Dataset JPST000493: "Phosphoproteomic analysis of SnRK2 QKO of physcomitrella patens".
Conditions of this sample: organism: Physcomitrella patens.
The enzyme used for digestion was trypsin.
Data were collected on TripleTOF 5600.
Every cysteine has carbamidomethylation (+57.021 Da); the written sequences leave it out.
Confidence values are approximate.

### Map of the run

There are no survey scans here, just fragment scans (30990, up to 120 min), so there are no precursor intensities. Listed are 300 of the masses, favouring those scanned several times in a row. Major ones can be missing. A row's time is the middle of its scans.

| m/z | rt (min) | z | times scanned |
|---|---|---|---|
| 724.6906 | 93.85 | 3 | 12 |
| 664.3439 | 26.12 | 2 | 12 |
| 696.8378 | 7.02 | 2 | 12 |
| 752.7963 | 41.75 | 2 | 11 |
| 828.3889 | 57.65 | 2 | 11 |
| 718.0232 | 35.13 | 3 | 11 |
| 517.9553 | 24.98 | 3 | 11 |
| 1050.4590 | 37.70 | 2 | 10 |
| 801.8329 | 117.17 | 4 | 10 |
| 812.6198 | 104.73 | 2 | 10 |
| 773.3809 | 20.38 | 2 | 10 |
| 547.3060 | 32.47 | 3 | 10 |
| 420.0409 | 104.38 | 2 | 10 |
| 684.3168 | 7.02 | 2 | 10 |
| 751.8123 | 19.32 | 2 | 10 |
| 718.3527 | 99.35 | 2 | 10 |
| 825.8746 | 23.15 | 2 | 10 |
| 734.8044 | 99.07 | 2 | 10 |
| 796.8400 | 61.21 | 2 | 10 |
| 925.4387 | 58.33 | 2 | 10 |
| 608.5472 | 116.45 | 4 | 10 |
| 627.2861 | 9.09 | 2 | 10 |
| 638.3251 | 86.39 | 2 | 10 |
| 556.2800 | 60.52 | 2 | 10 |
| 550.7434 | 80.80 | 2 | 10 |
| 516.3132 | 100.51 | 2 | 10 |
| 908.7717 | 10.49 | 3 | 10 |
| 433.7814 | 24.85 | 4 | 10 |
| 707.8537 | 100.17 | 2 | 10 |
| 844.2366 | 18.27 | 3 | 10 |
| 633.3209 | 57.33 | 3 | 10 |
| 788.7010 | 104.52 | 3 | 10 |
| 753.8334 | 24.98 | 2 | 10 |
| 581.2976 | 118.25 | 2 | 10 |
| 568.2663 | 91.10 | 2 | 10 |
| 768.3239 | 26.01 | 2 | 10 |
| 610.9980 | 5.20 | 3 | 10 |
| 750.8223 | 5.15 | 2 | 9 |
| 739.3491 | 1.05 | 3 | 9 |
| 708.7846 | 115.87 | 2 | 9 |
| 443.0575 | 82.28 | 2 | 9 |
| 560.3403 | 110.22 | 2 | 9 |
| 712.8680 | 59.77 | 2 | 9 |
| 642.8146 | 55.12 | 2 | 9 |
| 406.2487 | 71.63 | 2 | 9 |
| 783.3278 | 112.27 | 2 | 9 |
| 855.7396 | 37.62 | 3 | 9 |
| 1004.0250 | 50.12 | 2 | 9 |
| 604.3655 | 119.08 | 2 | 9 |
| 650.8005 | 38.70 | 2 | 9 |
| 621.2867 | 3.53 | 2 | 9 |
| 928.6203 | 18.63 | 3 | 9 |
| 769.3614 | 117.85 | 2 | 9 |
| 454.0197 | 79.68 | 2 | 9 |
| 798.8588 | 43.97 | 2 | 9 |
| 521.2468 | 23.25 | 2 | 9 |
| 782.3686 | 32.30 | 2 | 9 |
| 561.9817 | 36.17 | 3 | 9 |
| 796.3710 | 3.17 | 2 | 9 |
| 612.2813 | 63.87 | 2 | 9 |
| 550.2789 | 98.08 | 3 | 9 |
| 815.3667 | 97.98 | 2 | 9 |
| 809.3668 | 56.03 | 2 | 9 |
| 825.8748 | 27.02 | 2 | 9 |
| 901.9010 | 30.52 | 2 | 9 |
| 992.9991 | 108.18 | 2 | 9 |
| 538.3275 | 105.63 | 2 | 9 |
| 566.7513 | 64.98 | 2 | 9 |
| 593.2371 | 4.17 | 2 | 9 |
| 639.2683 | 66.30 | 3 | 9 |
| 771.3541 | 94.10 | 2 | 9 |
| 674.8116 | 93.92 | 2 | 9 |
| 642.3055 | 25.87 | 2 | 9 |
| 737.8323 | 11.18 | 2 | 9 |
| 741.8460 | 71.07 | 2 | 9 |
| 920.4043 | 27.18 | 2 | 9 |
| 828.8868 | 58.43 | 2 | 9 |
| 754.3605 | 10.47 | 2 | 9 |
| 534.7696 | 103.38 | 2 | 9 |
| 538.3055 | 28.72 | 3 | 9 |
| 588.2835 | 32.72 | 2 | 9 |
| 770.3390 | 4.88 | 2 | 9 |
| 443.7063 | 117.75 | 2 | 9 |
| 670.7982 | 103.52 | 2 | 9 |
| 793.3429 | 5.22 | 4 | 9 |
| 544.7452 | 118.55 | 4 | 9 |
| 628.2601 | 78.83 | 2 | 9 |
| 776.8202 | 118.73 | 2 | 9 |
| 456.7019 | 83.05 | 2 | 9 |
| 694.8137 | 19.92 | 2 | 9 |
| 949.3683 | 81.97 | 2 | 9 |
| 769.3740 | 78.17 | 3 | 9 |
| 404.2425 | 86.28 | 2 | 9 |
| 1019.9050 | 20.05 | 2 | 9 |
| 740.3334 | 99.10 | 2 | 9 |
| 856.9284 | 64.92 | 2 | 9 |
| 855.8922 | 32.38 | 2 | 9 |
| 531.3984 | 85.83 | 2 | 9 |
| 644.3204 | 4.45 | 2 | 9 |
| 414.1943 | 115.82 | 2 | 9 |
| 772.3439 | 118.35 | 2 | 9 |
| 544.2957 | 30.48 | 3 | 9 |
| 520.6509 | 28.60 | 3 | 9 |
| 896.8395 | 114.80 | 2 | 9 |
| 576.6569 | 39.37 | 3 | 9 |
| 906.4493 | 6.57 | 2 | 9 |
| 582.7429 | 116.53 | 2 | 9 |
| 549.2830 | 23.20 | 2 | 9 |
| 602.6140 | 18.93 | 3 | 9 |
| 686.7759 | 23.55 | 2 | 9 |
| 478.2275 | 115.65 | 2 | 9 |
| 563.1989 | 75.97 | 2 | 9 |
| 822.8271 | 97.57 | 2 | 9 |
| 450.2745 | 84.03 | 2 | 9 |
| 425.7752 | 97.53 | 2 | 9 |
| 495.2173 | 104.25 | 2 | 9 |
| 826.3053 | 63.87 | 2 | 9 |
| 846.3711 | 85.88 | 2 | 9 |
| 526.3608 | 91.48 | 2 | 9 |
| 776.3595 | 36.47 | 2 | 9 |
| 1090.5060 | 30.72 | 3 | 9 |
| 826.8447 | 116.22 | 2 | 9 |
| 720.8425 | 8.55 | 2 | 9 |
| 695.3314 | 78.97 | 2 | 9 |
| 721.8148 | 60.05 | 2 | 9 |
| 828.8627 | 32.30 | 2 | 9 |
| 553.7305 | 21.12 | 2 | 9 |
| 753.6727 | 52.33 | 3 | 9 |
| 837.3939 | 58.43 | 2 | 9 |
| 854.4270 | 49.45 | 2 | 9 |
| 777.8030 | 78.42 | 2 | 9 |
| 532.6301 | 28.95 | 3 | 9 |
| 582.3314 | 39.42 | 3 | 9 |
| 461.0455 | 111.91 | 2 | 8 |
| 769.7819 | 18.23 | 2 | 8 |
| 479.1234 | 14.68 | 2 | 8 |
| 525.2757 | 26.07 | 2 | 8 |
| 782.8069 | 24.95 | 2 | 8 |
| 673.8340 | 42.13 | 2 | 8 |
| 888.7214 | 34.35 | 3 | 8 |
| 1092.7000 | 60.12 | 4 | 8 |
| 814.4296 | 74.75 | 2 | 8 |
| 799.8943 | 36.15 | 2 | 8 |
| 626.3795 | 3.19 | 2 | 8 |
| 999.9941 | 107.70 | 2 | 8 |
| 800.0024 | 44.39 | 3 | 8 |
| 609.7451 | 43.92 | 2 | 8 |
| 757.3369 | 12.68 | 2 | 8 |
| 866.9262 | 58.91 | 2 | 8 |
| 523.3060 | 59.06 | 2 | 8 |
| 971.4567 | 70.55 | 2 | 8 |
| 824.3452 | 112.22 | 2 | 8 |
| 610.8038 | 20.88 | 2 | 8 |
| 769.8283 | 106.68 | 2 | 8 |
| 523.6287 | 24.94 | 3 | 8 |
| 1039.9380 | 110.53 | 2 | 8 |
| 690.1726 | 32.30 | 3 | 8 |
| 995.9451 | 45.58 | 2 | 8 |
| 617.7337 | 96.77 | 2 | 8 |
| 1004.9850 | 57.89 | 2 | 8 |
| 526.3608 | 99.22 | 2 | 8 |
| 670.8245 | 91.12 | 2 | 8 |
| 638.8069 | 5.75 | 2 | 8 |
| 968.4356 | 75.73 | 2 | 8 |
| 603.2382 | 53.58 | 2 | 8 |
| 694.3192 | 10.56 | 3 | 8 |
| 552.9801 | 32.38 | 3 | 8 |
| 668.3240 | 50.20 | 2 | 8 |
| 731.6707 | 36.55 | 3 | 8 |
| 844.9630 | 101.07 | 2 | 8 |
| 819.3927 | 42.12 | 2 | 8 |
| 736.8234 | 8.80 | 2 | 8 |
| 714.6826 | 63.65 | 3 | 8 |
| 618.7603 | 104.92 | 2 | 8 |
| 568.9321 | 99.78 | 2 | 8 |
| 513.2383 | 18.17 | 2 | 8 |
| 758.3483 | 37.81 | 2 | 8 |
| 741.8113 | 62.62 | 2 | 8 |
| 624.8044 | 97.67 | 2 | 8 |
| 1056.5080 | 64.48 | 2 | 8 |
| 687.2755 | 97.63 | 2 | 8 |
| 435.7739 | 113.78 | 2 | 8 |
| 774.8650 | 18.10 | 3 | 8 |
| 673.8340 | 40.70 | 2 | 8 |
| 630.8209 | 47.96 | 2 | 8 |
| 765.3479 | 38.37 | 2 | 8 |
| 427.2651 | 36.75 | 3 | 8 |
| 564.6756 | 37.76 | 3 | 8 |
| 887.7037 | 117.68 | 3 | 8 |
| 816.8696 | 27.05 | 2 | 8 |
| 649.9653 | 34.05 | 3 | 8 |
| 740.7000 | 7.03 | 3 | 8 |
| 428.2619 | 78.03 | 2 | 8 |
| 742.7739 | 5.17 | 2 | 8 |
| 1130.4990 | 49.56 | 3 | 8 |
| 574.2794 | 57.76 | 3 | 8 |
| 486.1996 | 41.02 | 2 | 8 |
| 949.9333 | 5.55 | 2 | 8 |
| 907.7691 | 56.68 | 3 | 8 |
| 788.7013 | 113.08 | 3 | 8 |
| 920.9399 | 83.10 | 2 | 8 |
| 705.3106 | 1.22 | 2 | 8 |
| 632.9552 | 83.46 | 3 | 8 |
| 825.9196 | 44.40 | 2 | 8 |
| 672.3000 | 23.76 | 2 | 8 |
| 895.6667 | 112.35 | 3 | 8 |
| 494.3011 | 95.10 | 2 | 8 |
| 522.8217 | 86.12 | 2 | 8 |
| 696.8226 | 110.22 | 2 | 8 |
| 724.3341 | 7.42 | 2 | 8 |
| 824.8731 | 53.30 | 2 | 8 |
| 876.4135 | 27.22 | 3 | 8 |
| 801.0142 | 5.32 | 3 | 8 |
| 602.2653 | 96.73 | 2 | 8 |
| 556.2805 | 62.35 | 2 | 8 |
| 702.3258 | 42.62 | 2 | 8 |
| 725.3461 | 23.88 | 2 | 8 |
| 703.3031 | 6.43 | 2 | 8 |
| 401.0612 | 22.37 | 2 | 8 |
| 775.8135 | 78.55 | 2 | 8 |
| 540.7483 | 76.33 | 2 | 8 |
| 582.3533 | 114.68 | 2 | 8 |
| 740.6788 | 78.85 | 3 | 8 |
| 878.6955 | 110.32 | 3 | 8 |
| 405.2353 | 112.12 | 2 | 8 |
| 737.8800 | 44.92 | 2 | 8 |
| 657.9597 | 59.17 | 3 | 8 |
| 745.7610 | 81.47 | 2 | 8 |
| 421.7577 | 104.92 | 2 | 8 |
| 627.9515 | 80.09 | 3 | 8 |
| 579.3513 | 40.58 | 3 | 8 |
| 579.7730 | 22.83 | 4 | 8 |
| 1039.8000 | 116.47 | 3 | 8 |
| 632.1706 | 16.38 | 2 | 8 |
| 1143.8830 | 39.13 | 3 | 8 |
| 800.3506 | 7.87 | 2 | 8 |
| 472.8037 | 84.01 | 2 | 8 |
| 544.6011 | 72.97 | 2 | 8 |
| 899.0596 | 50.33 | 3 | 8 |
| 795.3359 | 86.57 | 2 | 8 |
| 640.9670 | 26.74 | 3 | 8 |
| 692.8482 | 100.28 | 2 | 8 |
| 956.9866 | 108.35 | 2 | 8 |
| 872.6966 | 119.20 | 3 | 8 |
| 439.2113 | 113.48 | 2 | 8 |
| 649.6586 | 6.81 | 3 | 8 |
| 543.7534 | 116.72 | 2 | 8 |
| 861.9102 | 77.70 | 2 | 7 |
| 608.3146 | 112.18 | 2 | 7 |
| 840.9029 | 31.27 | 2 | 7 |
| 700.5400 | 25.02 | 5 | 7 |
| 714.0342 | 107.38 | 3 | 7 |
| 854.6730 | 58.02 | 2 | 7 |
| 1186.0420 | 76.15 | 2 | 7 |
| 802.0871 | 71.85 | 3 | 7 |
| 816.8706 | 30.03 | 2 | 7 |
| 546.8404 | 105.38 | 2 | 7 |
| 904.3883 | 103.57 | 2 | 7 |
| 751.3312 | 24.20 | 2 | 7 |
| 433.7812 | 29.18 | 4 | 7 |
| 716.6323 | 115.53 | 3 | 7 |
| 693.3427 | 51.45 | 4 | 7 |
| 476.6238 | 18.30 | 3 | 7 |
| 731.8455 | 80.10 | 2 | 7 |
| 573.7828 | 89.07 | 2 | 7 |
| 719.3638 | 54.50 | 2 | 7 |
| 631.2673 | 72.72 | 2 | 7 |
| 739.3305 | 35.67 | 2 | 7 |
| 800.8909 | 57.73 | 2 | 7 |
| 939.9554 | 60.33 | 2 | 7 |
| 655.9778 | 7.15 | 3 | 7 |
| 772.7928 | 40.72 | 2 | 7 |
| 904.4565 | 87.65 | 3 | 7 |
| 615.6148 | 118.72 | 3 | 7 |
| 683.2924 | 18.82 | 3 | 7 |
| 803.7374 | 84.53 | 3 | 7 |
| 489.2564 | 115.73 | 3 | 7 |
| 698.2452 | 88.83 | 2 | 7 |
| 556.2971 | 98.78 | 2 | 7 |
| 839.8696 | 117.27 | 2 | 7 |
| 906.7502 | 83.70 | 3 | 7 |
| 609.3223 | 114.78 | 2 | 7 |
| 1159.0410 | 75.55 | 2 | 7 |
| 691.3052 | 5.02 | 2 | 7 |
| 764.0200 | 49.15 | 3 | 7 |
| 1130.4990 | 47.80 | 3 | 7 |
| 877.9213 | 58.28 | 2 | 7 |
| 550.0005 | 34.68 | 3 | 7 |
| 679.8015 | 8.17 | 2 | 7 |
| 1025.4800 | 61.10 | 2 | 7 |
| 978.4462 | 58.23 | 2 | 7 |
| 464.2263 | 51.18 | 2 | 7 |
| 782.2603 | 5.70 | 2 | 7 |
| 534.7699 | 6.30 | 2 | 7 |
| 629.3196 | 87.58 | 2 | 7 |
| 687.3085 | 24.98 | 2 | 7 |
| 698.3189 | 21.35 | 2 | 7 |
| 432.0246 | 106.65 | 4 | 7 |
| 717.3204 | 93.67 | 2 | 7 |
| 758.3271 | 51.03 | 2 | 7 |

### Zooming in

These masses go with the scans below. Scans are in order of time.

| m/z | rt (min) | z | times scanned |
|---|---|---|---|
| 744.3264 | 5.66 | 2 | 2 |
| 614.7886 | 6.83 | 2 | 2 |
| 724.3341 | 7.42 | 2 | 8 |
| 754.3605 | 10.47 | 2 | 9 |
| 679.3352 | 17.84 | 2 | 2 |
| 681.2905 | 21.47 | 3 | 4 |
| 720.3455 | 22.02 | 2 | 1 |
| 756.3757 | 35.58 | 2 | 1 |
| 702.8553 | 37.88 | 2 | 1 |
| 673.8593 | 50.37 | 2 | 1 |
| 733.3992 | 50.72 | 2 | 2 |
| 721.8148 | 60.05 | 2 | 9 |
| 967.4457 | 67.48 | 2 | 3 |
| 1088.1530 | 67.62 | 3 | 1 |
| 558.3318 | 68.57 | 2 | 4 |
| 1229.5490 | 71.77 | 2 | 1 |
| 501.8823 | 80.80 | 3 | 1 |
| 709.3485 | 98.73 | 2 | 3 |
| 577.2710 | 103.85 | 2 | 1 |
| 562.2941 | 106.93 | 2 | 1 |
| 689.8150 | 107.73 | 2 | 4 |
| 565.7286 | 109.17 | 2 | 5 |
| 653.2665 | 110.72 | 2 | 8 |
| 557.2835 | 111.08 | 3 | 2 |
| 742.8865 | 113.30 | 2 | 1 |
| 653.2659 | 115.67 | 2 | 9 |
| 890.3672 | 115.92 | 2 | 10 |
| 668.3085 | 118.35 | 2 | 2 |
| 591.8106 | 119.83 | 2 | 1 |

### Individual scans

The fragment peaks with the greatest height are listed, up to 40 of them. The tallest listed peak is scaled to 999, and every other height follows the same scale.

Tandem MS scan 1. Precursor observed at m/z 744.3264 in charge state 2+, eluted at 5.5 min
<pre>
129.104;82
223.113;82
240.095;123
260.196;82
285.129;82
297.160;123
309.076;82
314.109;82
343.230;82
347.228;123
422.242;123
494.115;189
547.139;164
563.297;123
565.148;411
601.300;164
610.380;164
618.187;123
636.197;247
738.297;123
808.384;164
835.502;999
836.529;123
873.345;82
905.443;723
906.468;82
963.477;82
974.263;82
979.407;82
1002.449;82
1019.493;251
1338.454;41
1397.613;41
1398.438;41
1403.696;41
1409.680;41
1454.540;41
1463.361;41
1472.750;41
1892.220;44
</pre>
Plausible peptides:
- TSS[Phospho]LNPNMESSLK [possible, 55%]
- TS[Phospho]SLNPNMESSLK [unlikely, 20%]
- T[Phospho]SSLNPNMESSLK [unlikely, 20%]
Peak labels, assuming the first: 260.196 = y2, 347.228 = y3, 563.297 = y5, 601.300 = y11-H3PO4 2+, 808.384 = y7, 905.443 = y8, 1002.449 = y9-NH3, 1019.493 = y9

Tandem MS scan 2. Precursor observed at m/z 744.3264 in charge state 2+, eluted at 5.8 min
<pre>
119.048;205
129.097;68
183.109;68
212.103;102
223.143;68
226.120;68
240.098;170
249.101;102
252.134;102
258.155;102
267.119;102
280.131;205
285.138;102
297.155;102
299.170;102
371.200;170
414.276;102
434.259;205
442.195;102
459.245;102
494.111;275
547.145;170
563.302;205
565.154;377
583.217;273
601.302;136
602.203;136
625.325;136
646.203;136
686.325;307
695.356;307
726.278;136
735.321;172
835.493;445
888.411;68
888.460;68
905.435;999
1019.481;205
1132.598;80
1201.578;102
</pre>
Plausible peptides:
- TSS[Phospho]LNPNMESSLK [likely, 65%]
- T[Phospho]SSLNPNMESSLK [unlikely, 10%]
- TS[Phospho]SLNPNMESSLK [unlikely, 10%]
Peak labels, assuming the first: 434.259 = y4, 563.302 = y5, 583.217 = b5, 601.302 = y11-H3PO4 2+, 735.321 = parent-H2O 2+, 888.411 = y8-NH3, 905.435 = y8, 1019.481 = y9, 1201.578 = y11-H3PO4

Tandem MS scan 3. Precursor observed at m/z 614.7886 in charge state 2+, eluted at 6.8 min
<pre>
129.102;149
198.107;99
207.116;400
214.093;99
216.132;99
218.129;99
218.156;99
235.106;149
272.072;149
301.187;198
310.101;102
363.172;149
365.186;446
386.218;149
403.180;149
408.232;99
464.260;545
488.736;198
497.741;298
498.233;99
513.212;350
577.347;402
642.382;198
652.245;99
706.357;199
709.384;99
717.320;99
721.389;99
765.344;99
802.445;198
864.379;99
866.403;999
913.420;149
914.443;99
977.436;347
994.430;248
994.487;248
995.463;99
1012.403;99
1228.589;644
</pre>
Plausible peptides:
- SFQCELVM[Oxidation]AK [likely, 70%]
- other [unlikely, 30%]
Peak labels: 129.102 = y1-H2O, 207.116 = a2, 218.156 = y2, 235.106 = b2, 301.187 = y3-CH4SO, 363.172 = b3, 365.186 = y3, 464.260 = y4, 488.736 = y8-H2O 2+, 497.741 = y8 2+, 577.347 = y5, 642.382 = y6-CH4SO, 652.245 = b5, 864.379 = b7, 866.403 = y7, 977.436 = y8-NH3, 994.487 = y8

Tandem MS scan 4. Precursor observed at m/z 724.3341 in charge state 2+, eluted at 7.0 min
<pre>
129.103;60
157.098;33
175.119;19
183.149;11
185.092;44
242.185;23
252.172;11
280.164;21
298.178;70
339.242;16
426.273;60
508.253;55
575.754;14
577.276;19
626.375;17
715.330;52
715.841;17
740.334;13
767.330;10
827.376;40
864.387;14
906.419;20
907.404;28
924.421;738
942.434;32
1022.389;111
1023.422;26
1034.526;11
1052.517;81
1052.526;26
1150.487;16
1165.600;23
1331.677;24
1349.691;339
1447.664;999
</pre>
Plausible peptides:
- SPIKPSYS[Phospho]FGER [probable, 90%]
- SPIKPS[Phospho]YSFGER [unlikely, 5%]
Peak labels, assuming the first: 157.098 = a2, 175.119 = y1, 185.092 = b2, 242.185 = internal IK, 280.164 = b3-H2O, 298.178 = b3, 339.242 = internal PIK, 426.273 = b4, 508.253 = y4, 575.754 = y9 2+, 577.276 = y5-H3PO4, 715.330 = parent-H2O 2+, 740.334 = y6-H3PO4, 827.376 = y7-H3PO4, 924.421 = y8-H3PO4, 1022.389 = y8, 1052.517 = y9-H3PO4, 1150.487 = y9, 1165.600 = y10-H3PO4, 1447.664 = parent

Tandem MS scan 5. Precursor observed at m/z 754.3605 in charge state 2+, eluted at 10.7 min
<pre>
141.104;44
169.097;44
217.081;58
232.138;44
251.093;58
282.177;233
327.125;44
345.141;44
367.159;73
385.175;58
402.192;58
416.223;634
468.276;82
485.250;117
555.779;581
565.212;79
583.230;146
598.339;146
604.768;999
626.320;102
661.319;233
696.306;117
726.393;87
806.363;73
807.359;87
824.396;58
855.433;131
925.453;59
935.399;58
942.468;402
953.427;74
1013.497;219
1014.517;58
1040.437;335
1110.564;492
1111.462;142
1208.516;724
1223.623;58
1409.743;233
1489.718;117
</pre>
Plausible peptides:
- VSLPASEQLS[Phospho]PSGR [confident, 98%]
Peak labels: 169.097 = b2-H2O, 217.081 = internal SE, 232.138 = y2, 282.177 = b3-H2O, 345.141 = internal SEQ, 416.223 = y4, 468.276 = b5, 485.250 = y5-H3PO4, 555.779 = y11-H3PO4 2+, 565.212 = y5-H2O, 583.230 = y5, 598.339 = y6-H3PO4, 604.768 = y11 2+, 661.319 = y12 2+, 696.306 = y6, 726.393 = y7-H3PO4, 806.363 = y7-H2O, 855.433 = y8-H3PO4, 935.399 = y8-H2O, 942.468 = y9-H3PO4, 953.427 = y8, 1013.497 = y10-H3PO4, 1040.437 = y9, 1110.564 = y11-H3PO4, 1111.462 = y10, 1208.516 = y11, 1223.623 = y12-H3PO4

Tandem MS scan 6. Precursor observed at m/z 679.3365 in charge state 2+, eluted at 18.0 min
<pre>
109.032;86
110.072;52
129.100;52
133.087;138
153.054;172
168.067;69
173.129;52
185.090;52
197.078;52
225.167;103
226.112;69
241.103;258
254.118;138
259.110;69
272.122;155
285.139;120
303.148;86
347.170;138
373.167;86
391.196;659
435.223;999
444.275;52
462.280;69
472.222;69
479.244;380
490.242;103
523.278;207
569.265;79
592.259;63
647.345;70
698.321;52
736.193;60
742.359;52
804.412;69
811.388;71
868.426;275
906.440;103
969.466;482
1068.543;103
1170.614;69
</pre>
Plausible peptides:
- STTVTGLEM[Oxidation]FQK [confident, 99%]
Peak labels: 129.100 = y1-H2O, 272.122 = b3-H2O, 490.242 = b5, 569.265 = y4, 698.321 = y5, 811.388 = y6, 868.426 = y7, 969.466 = y8, 1068.543 = y9

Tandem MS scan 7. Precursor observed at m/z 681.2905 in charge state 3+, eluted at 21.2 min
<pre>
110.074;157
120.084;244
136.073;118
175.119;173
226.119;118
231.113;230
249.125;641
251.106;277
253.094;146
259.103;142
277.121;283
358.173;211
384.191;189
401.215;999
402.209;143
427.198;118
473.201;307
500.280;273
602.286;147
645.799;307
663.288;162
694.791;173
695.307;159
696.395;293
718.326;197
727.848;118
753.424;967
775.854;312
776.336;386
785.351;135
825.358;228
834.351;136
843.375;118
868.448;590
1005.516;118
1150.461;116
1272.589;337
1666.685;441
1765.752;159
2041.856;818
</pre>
Plausible peptides:
- EFVDYSS[Phospho]EHDGPVVPER [probable, 90%]
- EFVDYS[Phospho]SEHDGPVVPER [unlikely, 5%]
Peak labels, assuming the first: 110.074 = immonium H, 120.084 = immonium F, 136.073 = immonium Y, 175.119 = y1, 249.125 = a2, 253.094 = internal HD, 259.103 = b2-H2O, 277.121 = b2, 358.173 = b3-H2O, 384.191 = y3-NH3, 401.215 = y3, 473.201 = b4-H2O, 500.280 = y4, 602.286 = y11-H3PO4 2+, 645.799 = y12-H3PO4 2+, 694.791 = y12 2+, 696.395 = y6, 753.424 = y7, 776.336 = y13 2+, 868.448 = y8, 1005.516 = y9, 1666.685 = y14, 1765.752 = y15, 2041.856 = parent

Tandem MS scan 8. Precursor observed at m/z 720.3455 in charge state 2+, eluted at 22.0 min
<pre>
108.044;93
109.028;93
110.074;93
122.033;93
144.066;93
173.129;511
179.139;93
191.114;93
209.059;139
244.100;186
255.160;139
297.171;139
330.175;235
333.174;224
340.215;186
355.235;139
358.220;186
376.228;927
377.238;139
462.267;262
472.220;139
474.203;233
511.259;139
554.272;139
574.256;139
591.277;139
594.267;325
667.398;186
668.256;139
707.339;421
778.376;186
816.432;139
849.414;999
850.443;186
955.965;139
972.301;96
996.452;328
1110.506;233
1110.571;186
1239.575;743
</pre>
Plausible peptides:
- TVENFAALCTGEK [confident, 99%]
Peak labels: 173.129 = a2, 333.174 = y3, 574.256 = b5-NH3, 591.277 = b5, 594.267 = y5, 707.339 = y6, 778.376 = y7, 849.414 = y8, 1110.506 = y10, 1239.575 = y11

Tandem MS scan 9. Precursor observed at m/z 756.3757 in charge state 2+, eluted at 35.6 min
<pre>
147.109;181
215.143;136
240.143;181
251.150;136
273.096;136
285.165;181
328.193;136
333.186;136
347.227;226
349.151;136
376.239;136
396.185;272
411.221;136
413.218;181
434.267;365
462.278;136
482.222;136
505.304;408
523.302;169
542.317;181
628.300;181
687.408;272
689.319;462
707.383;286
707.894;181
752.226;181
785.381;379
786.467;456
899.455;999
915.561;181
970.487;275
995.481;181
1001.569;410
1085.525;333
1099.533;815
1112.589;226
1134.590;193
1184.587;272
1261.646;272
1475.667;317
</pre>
Plausible peptides:
- GNLQSQVS[Phospho]IASSLK [probable, 90%]
Peak labels: 347.227 = y3, 396.185 = b4-NH3, 413.218 = b4, 434.267 = y4, 505.304 = y5, 628.300 = b6, 687.408 = y7-H3PO4, 707.383 = parent-H3PO4 2+, 785.381 = y7, 786.467 = y8-H3PO4, 995.481 = y9-NH3, 1001.569 = y10-H3PO4, 1099.533 = y10

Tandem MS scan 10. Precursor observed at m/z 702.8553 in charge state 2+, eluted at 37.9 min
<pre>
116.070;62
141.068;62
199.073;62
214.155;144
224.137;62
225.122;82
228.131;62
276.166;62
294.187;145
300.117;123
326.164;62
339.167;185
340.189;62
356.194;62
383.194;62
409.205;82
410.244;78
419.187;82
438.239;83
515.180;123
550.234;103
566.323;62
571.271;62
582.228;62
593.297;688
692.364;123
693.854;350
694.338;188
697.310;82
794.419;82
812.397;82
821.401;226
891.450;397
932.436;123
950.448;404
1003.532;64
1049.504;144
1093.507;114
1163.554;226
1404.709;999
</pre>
Plausible peptides:
- QLNVEEVPSDFK [confident, 99%]
Peak labels: 214.155 = a2, 224.137 = b2-H2O, 225.122 = b2-NH3, 294.187 = y2, 300.117 = internal PSD, 339.167 = b3-NH3, 356.194 = b3, 409.205 = y3, 438.239 = b4-NH3, 593.297 = y5, 692.364 = y6, 693.854 = parent-H2O 2+, 694.338 = parent-NH3 2+, 794.419 = b7-H2O, 821.401 = y7, 891.450 = b8-H2O, 932.436 = y8-H2O, 950.448 = y8, 1049.504 = y9, 1093.507 = b10-H2O, 1163.554 = y10, 1404.709 = parent

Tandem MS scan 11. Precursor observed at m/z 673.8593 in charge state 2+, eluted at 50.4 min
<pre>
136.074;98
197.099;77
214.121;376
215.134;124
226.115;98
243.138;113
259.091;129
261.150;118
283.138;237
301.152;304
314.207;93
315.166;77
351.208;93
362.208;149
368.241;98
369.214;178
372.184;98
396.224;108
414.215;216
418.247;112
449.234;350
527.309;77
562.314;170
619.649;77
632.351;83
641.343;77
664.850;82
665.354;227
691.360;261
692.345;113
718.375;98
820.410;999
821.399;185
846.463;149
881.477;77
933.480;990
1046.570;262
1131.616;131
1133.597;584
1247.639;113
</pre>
Plausible peptides:
- VNSLIEEISTNK [confident, 99%]
Peak labels: 214.121 = b2, 259.091 = internal EE, 283.138 = b3-H2O, 301.152 = b3, 314.207 = internal SLI, 315.166 = internal NSL, 362.208 = y3, 396.224 = b4-H2O, 449.234 = y4, 527.309 = b5, 562.314 = y5, 664.850 = parent-H2O 2+, 665.354 = parent-NH3 2+, 691.360 = y6, 820.410 = y7, 881.477 = b8-NH3, 933.480 = y8, 1046.570 = y9, 1133.597 = y10, 1247.639 = y11

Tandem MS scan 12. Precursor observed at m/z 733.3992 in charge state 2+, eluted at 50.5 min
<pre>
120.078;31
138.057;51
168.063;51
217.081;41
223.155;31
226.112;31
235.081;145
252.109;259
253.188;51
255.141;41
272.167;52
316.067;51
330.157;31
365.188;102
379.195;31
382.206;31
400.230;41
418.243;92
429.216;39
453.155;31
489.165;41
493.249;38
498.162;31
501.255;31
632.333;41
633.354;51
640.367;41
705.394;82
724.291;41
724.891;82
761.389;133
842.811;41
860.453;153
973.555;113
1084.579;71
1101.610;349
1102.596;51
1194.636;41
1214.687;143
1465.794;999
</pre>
Plausible peptides:
- NHLQLVEGFGVPR [confident, 99%]
Peak labels: 120.078 = immonium F, 235.081 = b2-NH3, 252.109 = b2, 255.141 = y2-NH3, 272.167 = y2, 365.188 = b3, 493.249 = b4, 705.394 = b6, 724.891 = parent-NH3 2+, 761.389 = y7, 860.453 = y8, 973.555 = y9, 1084.579 = y10-NH3, 1101.610 = y10, 1194.636 = b11, 1214.687 = y11

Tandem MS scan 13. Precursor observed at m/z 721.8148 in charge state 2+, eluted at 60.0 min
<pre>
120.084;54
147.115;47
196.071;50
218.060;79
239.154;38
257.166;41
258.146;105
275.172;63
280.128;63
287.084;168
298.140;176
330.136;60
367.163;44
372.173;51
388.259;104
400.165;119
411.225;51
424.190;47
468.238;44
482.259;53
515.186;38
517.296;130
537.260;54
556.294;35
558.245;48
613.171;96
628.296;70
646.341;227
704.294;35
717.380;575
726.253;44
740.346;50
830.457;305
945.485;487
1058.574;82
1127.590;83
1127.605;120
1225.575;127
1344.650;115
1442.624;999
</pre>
Plausible peptides:
- GCS[Phospho]LDLAEELQK [confident, 99%]
Peak labels: 147.115 = y1, 218.060 = b2, 258.146 = y2-NH3, 275.172 = y2, 287.084 = b3-H3PO4, 388.259 = y3, 400.165 = b4-H3PO4, 515.186 = b5-H3PO4, 517.296 = y4, 613.171 = b5, 646.341 = y5, 717.380 = y6, 726.253 = b6, 830.457 = y7, 945.485 = y8, 1058.574 = y9, 1127.590 = y10-H3PO4, 1225.575 = y10, 1442.624 = parent

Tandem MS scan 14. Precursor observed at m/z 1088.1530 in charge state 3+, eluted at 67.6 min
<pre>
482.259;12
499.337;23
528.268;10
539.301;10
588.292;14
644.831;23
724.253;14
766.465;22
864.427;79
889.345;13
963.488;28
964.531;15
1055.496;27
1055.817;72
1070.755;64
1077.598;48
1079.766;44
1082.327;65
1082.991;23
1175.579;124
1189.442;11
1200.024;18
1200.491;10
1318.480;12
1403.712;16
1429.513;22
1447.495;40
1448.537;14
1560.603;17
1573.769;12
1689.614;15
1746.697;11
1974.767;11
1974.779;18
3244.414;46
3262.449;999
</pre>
Plausible peptides:
- EYSQDHEANDEEIEGLDLPDVPTS[Phospho]PVRK [likely, 80%]
- EYSQDHEANDEEIEGLDLPDVPT[Phospho]SPVRK [unlikely, 10%]
Peak labels, assuming the first: 482.259 = y8 2+, 499.337 = y4, 539.301 = y10-H3PO4 2+, 588.292 = y10 2+, 644.831 = y11 2+, 724.253 = b12 2+, 766.465 = y7-H3PO4, 864.427 = y7, 889.345 = b7, 963.488 = y8, 1055.496 = parent-H3PO4 3+, 1077.598 = y10-H3PO4, 1175.579 = y10, 1189.442 = b10, 1200.024 = b21 2+, 1318.480 = b11, 1403.712 = y12, 1429.513 = b12-H2O, 1560.603 = b13, 1573.769 = y14, 1746.697 = b15, 1974.779 = b17, 3262.449 = parent

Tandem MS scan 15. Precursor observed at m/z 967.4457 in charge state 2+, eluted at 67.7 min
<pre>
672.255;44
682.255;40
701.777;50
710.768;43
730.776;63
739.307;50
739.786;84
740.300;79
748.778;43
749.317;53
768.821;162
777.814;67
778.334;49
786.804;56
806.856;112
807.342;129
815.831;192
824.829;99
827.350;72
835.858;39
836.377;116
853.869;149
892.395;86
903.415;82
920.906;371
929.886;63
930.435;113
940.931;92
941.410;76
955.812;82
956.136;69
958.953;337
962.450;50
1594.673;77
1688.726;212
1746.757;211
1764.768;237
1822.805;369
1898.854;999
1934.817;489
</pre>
Plausible peptides: unidentified

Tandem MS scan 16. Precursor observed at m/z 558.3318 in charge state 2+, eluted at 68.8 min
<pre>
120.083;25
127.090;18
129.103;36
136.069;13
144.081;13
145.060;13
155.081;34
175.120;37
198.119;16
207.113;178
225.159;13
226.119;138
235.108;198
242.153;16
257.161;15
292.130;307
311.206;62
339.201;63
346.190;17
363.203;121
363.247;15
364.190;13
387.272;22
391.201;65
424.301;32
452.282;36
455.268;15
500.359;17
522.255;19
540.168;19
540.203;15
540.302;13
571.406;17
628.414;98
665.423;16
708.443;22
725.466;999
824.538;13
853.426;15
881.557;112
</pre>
Plausible peptides:
- SFGVPGAILVR [confident, 99%]
Peak labels: 120.083 = immonium F, 155.081 = internal PG, 175.120 = y1, 207.113 = a2, 226.119 = internal PGA, 235.108 = b2, 242.153 = internal GAI, 257.161 = y2-NH3, 292.130 = b3, 339.201 = internal PGAI, 363.203 = a4, 387.272 = y3, 391.201 = b4, 500.359 = y4, 628.414 = y6, 708.443 = y7-NH3, 725.466 = y7, 824.538 = y8, 881.557 = y9

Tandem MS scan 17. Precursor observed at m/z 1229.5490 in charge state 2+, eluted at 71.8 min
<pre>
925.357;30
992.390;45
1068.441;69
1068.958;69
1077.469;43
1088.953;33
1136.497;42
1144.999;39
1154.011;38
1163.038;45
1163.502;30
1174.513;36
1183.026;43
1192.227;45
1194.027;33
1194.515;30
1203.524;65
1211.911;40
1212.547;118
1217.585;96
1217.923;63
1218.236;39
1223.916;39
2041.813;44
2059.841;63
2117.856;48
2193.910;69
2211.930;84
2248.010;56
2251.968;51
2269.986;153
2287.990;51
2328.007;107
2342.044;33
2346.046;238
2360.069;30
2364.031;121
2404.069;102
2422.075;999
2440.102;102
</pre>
Plausible peptides: unknown

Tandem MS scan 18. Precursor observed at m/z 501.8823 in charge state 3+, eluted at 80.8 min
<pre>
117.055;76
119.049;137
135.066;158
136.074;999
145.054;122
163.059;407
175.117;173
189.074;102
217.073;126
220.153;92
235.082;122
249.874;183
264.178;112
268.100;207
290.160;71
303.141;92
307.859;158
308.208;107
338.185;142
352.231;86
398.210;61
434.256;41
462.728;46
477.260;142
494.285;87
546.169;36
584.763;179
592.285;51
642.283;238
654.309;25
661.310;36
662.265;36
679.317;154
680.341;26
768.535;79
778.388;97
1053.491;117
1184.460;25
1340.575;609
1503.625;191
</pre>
Plausible peptides:
- YGDDEEVSDYRR [confident, 99%]
Peak labels: 136.074 = immonium Y, 175.117 = y1, 398.210 = y6 2+, 462.728 = y7 2+, 477.260 = y3-NH3, 494.285 = y3, 584.763 = y9 2+, 592.285 = y4-NH3, 642.283 = y10 2+, 662.265 = y11-NH3 2+, 679.317 = y5-NH3, 778.388 = y6-NH3, 1053.491 = y8, 1340.575 = y11, 1503.625 = parent

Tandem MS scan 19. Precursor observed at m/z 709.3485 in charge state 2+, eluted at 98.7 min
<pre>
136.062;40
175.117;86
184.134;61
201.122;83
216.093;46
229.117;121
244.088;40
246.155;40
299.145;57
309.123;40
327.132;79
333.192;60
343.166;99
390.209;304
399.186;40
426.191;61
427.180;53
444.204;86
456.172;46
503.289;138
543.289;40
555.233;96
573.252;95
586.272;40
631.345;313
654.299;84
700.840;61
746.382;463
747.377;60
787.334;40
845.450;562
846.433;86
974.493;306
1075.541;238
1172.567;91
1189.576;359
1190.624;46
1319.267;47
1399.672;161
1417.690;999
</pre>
Plausible peptides:
- VENTEVDQLGSAR [confident, 99%]
Peak labels: 175.117 = y1, 201.122 = a2, 229.117 = b2, 246.155 = y2, 333.192 = y3, 343.166 = b3, 390.209 = y4, 426.191 = b4-H2O, 427.180 = b4-NH3, 444.204 = b4, 503.289 = y5, 555.233 = b5-H2O, 573.252 = b5, 631.345 = y6, 654.299 = b6-H2O, 700.840 = parent-NH3 2+, 746.382 = y7, 787.334 = b7, 845.450 = y8, 974.493 = y9, 1075.541 = y10, 1172.567 = y11-NH3, 1189.576 = y11, 1417.690 = parent

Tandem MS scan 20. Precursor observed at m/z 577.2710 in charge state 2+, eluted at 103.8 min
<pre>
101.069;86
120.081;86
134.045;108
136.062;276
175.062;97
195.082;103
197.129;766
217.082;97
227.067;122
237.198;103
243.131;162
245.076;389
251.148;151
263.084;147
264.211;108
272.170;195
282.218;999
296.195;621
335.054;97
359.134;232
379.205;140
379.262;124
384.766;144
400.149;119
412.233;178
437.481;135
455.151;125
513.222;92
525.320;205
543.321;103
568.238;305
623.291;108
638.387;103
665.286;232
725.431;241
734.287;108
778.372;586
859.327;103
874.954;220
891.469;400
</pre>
Plausible peptides:
- LHSDDPIIED [confident, 99%]
Peak labels: 134.045 = y1, 245.076 = y2-H2O, 251.148 = b2, 263.084 = y2, 455.151 = internal HSDD, 568.238 = b5, 665.286 = b6, 778.372 = b7, 891.469 = b8

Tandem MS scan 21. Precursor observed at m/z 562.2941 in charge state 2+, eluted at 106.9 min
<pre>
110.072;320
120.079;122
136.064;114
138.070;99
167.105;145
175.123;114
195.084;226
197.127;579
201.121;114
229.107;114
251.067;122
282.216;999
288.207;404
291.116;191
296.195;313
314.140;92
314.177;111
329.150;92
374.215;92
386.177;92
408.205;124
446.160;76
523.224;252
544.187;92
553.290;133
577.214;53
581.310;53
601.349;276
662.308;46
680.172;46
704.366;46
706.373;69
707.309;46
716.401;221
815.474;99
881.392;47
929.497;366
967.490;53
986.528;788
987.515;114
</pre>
Plausible peptides:
- HGNVDIAELR [confident, 99%]
Peak labels: 110.072 = immonium H, 175.123 = y1, 288.207 = y2, 291.116 = b3-H2O, 314.177 = internal IAE, 329.150 = internal NVD, 408.205 = b4, 523.224 = b5, 553.290 = parent-H2O 2+, 716.401 = y6, 815.474 = y7, 929.497 = y8, 986.528 = y9

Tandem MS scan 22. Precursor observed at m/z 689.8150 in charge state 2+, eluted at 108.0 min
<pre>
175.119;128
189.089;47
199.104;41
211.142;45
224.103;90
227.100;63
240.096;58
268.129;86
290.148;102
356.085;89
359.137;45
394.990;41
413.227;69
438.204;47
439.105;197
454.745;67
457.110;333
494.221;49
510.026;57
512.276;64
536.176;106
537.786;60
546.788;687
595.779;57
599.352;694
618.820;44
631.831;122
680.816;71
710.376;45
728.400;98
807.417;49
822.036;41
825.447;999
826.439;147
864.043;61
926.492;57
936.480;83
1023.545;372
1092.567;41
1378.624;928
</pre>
Plausible peptides:
- STS[Phospho]PTPEPLVDR [confident, 99%]
Peak labels: 175.119 = y1, 189.089 = b2, 211.142 = internal PL, 290.148 = y2, 356.085 = b3, 413.227 = y7 2+, 454.745 = y8-H2O 2+, 512.276 = y9 2+, 536.176 = b5-H2O, 546.788 = y10-H3PO4 2+, 595.779 = y10 2+, 599.352 = y5, 680.816 = parent-H2O 2+, 710.376 = y6-H2O, 728.400 = y6, 825.447 = y7, 926.492 = y8, 1023.545 = y9, 1092.567 = y10-H3PO4, 1378.624 = parent

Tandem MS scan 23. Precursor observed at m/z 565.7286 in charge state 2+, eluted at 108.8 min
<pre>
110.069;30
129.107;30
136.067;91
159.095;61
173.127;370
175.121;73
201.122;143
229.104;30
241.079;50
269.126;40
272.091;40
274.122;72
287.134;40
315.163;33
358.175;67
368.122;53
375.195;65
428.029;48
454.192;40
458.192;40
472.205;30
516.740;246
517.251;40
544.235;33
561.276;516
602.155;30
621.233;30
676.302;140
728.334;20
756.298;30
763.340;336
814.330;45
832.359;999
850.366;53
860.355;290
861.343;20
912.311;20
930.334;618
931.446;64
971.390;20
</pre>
Plausible peptides:
- TVS[Phospho]SDWAER [confident, 99%]
Peak labels: 173.127 = a2, 175.121 = y1, 201.122 = b2, 287.134 = y2-NH3, 358.175 = y3-NH3, 368.122 = b3, 375.195 = y3, 472.205 = b5-H3PO4, 516.740 = parent-H3PO4 2+, 561.276 = y4, 676.302 = y5, 763.340 = y6, 832.359 = y7-H3PO4, 912.311 = y7-H2O, 930.334 = y7

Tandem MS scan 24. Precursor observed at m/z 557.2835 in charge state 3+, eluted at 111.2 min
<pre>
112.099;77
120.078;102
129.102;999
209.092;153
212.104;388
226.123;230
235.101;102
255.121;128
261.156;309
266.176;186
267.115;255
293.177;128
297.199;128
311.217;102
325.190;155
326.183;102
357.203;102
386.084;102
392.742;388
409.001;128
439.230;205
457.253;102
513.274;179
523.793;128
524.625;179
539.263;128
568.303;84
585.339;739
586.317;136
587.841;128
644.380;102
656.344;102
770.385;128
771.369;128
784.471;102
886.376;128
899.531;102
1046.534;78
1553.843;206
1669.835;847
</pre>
Plausible peptides:
- NT[Phospho]SIKFDAKPNINK [likely, 65%]
- NTS[Phospho]IKFDAKPNINK [unlikely, 20%]
Peak labels, assuming the first: 120.078 = immonium F, 129.102 = y1-H2O, 261.156 = y2, 293.177 = y5 2+, 325.190 = internal PNI, 392.742 = y7 2+, 439.230 = internal PNIN, 523.793 = y9 2+, 524.625 = parent-H3PO4 3+, 568.303 = y5-NH3, 585.339 = y5, 587.841 = y10 2+, 644.380 = y11 2+, 784.471 = y7, 886.376 = b7, 1669.835 = parent

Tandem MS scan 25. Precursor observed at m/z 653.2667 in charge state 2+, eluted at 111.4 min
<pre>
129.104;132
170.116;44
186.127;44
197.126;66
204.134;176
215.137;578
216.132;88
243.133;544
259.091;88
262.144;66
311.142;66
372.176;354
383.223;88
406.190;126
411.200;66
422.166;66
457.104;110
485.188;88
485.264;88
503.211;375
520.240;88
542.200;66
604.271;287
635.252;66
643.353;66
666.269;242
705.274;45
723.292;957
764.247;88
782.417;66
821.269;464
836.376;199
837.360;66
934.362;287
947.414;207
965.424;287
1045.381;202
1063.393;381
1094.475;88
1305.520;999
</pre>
Plausible peptides:
- LEELGYDS[Phospho]DGK [confident, 99%]
Peak labels: 129.104 = y1-H2O, 204.134 = y2, 215.137 = a2, 243.133 = b2, 259.091 = internal EE, 372.176 = b3, 485.264 = b4, 503.211 = y5-H3PO4, 604.271 = parent-H3PO4 2+, 666.269 = y6-H3PO4, 723.292 = y7-H3PO4, 764.247 = y6, 821.269 = y7, 836.376 = y8-H3PO4, 934.362 = y8, 965.424 = y9-H3PO4, 1045.381 = y9-H2O, 1063.393 = y9, 1305.520 = parent

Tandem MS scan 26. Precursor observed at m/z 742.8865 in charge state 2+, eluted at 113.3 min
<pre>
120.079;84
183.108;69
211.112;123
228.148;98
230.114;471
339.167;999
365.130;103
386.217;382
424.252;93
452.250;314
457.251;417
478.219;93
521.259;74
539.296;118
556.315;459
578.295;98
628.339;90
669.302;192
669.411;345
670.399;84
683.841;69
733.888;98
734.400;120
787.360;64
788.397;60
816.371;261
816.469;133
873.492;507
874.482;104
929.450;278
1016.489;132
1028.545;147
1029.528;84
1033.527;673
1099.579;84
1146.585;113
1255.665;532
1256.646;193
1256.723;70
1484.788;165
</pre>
Plausible peptides:
- [Gln->pyro-Glu]-QVQICGFLVARPN [confident, 99%]
Peak labels: 120.079 = immonium F, 228.148 = internal AR, 230.114 = y2, 339.167 = b3, 365.130 = internal CGF, 386.217 = y3, 424.252 = a4, 452.250 = b4, 457.251 = y4, 539.296 = y5-NH3, 556.315 = y5, 628.339 = b11 2+, 669.302 = b6, 669.411 = y6, 733.888 = parent-H2O 2+, 816.371 = b7, 816.469 = y7, 873.492 = y8, 929.450 = b8, 1016.489 = y9-NH3, 1033.527 = y9, 1099.579 = b10, 1255.665 = b11

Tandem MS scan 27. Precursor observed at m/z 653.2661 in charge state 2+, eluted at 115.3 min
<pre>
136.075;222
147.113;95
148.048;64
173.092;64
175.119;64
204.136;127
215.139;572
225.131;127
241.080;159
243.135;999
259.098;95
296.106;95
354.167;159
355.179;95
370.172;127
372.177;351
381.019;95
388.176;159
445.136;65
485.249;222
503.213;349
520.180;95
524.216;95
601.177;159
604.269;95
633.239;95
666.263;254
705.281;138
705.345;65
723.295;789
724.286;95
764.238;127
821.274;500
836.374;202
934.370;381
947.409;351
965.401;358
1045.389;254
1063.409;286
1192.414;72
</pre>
The same precursor as scan 25, but 4 min later. Shared peaks include scan 25's b2, b3, y2, y6, y7, y8 and y9.
Plausible peptides:
- LEELGYDS[Phospho]DGK [confident, 99%]
Peak labels: 136.075 = immonium Y, 147.113 = y1, 204.136 = y2, 215.139 = a2, 243.135 = b2, 354.167 = b3-H2O, 372.177 = b3, 388.176 = y4-H3PO4, 503.213 = y5-H3PO4, 601.177 = y5, 604.269 = parent-H3PO4 2+, 666.263 = y6-H3PO4, 705.345 = b6, 723.295 = y7-H3PO4, 764.238 = y6, 821.274 = y7, 836.374 = y8-H3PO4, 934.370 = y8, 1045.389 = y9-H2O, 1063.409 = y9

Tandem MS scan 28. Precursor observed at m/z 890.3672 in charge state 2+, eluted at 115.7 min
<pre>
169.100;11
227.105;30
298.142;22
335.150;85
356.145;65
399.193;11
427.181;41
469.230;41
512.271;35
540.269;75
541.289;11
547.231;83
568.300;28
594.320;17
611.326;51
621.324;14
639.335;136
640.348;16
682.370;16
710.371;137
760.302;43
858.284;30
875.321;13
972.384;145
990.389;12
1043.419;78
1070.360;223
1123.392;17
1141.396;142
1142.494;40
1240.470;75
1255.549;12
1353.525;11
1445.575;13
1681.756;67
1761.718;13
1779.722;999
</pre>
Plausible peptides:
- APEELVAPDSGS[Phospho]PDCR [likely, 80%]
- APEELVAPDS[Phospho]GSPDCR [unlikely, 20%]
Peak labels, assuming the first: 169.100 = b2, 227.105 = internal PE, 298.142 = b3, 335.150 = y2, 356.145 = internal PEE, 427.181 = b4, 469.230 = internal PEEL, 512.271 = a5, 540.269 = b5, 547.231 = y4, 568.300 = internal PEELV, 621.324 = b6-H2O, 639.335 = b6, 710.371 = b7, 760.302 = y7-H3PO4, 858.284 = y7, 875.321 = y8-H3PO4, 972.384 = y9-H3PO4, 1043.419 = y10-H3PO4, 1070.360 = y9, 1123.392 = y10-H2O, 1141.396 = y10, 1142.494 = y11-H3PO4, 1240.470 = y11, 1445.575 = b14, 1779.722 = parent

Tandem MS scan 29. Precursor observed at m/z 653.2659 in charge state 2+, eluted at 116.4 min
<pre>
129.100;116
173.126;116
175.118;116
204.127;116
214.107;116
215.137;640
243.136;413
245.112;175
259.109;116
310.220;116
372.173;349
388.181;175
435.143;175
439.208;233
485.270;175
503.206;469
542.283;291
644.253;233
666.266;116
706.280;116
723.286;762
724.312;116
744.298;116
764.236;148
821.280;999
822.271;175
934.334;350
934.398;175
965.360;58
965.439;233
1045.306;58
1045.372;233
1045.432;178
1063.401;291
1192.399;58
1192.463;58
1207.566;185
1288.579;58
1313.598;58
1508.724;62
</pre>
The same precursor as scan 27. Recurring here: scan 27's b2, b3, y6, y7 and y9.
Plausible peptides:
- LEELGYDS[Phospho]DGK [confident, 99%]
Peak labels: 215.137 = a2, 243.136 = b2, 372.173 = b3, 388.181 = y4-H3PO4, 485.270 = b4, 503.206 = y5-H3PO4, 542.283 = b5, 644.253 = parent-H2O 2+, 666.266 = y6-H3PO4, 723.286 = y7-H3PO4, 764.236 = y6, 821.280 = y7, 965.439 = y9-H3PO4, 1045.372 = y9-H2O, 1063.401 = y9, 1192.463 = y10

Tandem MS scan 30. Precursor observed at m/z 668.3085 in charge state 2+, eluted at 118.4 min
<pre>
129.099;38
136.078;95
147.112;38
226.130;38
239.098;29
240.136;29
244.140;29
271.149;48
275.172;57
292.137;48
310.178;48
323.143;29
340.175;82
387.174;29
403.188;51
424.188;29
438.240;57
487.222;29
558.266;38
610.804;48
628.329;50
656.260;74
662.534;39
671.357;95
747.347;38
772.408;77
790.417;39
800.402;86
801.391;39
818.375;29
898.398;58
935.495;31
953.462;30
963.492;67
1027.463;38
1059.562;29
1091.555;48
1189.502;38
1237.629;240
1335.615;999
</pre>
Plausible peptides:
- RNS[Phospho]FALEYQK [confident, 99%]
Peak labels: 136.078 = immonium Y, 147.112 = y1, 271.149 = b2, 275.172 = y2, 340.175 = b3-H3PO4, 438.240 = y3, 656.260 = b5, 671.357 = b6-H3PO4, 800.402 = b7-H3PO4, 898.398 = b7, 1189.502 = b9, 1335.615 = parent

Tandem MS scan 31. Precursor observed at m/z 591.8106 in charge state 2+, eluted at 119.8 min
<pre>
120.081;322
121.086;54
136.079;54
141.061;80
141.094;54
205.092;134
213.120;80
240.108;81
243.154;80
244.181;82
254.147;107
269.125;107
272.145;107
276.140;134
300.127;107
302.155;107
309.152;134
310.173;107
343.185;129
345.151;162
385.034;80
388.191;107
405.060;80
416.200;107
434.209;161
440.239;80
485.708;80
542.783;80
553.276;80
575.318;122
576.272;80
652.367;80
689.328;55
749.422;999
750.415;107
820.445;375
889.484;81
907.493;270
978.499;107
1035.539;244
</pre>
Plausible peptides:
- FGASAPAGTLYK [confident, 99%]
Peak labels: 120.081 = immonium F, 121.086 = immonium F M+1, 310.173 = y2, 345.151 = b4-H2O, 416.200 = b5-H2O, 434.209 = b5, 652.367 = y6, 749.422 = y7, 820.445 = y8, 889.484 = y9-H2O, 907.493 = y9, 1035.539 = y11

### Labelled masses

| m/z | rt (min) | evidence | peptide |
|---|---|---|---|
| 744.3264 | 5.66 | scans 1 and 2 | TSS[Phospho]LNPNMESSLK (site uncertain) |
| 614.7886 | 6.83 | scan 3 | SFQCELVM[Oxidation]AK (uncertain) |
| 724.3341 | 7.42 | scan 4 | SPIKPSYS[Phospho]FGER (site uncertain) |
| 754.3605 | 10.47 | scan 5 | VSLPASEQLS[Phospho]PSGR |
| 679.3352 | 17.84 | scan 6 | STTVTGLEM[Oxidation]FQK |
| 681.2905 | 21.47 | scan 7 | EFVDYSS[Phospho]EHDGPVVPER (site uncertain) |
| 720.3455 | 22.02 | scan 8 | TVENFAALCTGEK |
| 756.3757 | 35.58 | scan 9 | GNLQSQVS[Phospho]IASSLK |
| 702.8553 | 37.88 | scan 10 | QLNVEEVPSDFK |
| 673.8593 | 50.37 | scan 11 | VNSLIEEISTNK |
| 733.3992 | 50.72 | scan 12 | NHLQLVEGFGVPR |
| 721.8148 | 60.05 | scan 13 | GCS[Phospho]LDLAEELQK |
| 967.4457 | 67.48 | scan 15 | unassigned |
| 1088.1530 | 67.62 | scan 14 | EYSQDHEANDEEIEGLDLPDVPTS[Phospho]PVRK (site uncertain) |
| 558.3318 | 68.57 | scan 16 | SFGVPGAILVR |
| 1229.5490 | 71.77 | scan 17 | unassigned |
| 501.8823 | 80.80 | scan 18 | YGDDEEVSDYRR |
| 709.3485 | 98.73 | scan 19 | VENTEVDQLGSAR |
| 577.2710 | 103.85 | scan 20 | LHSDDPIIED |
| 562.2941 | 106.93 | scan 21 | HGNVDIAELR |
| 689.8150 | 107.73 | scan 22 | STS[Phospho]PTPEPLVDR |
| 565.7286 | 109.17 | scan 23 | TVS[Phospho]SDWAER |
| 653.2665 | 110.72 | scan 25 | LEELGYDS[Phospho]DGK |
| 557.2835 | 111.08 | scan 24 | NT[Phospho]SIKFDAKPNINK (site uncertain) |
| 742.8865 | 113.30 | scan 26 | [Gln->pyro-Glu]-QVQICGFLVARPN |
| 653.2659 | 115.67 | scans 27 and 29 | LEELGYDS[Phospho]DGK |
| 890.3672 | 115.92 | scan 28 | APEELVAPDSGS[Phospho]PDCR (site uncertain) |
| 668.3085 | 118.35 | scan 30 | RNS[Phospho]FALEYQK |
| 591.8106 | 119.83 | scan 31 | FGASAPAGTLYK |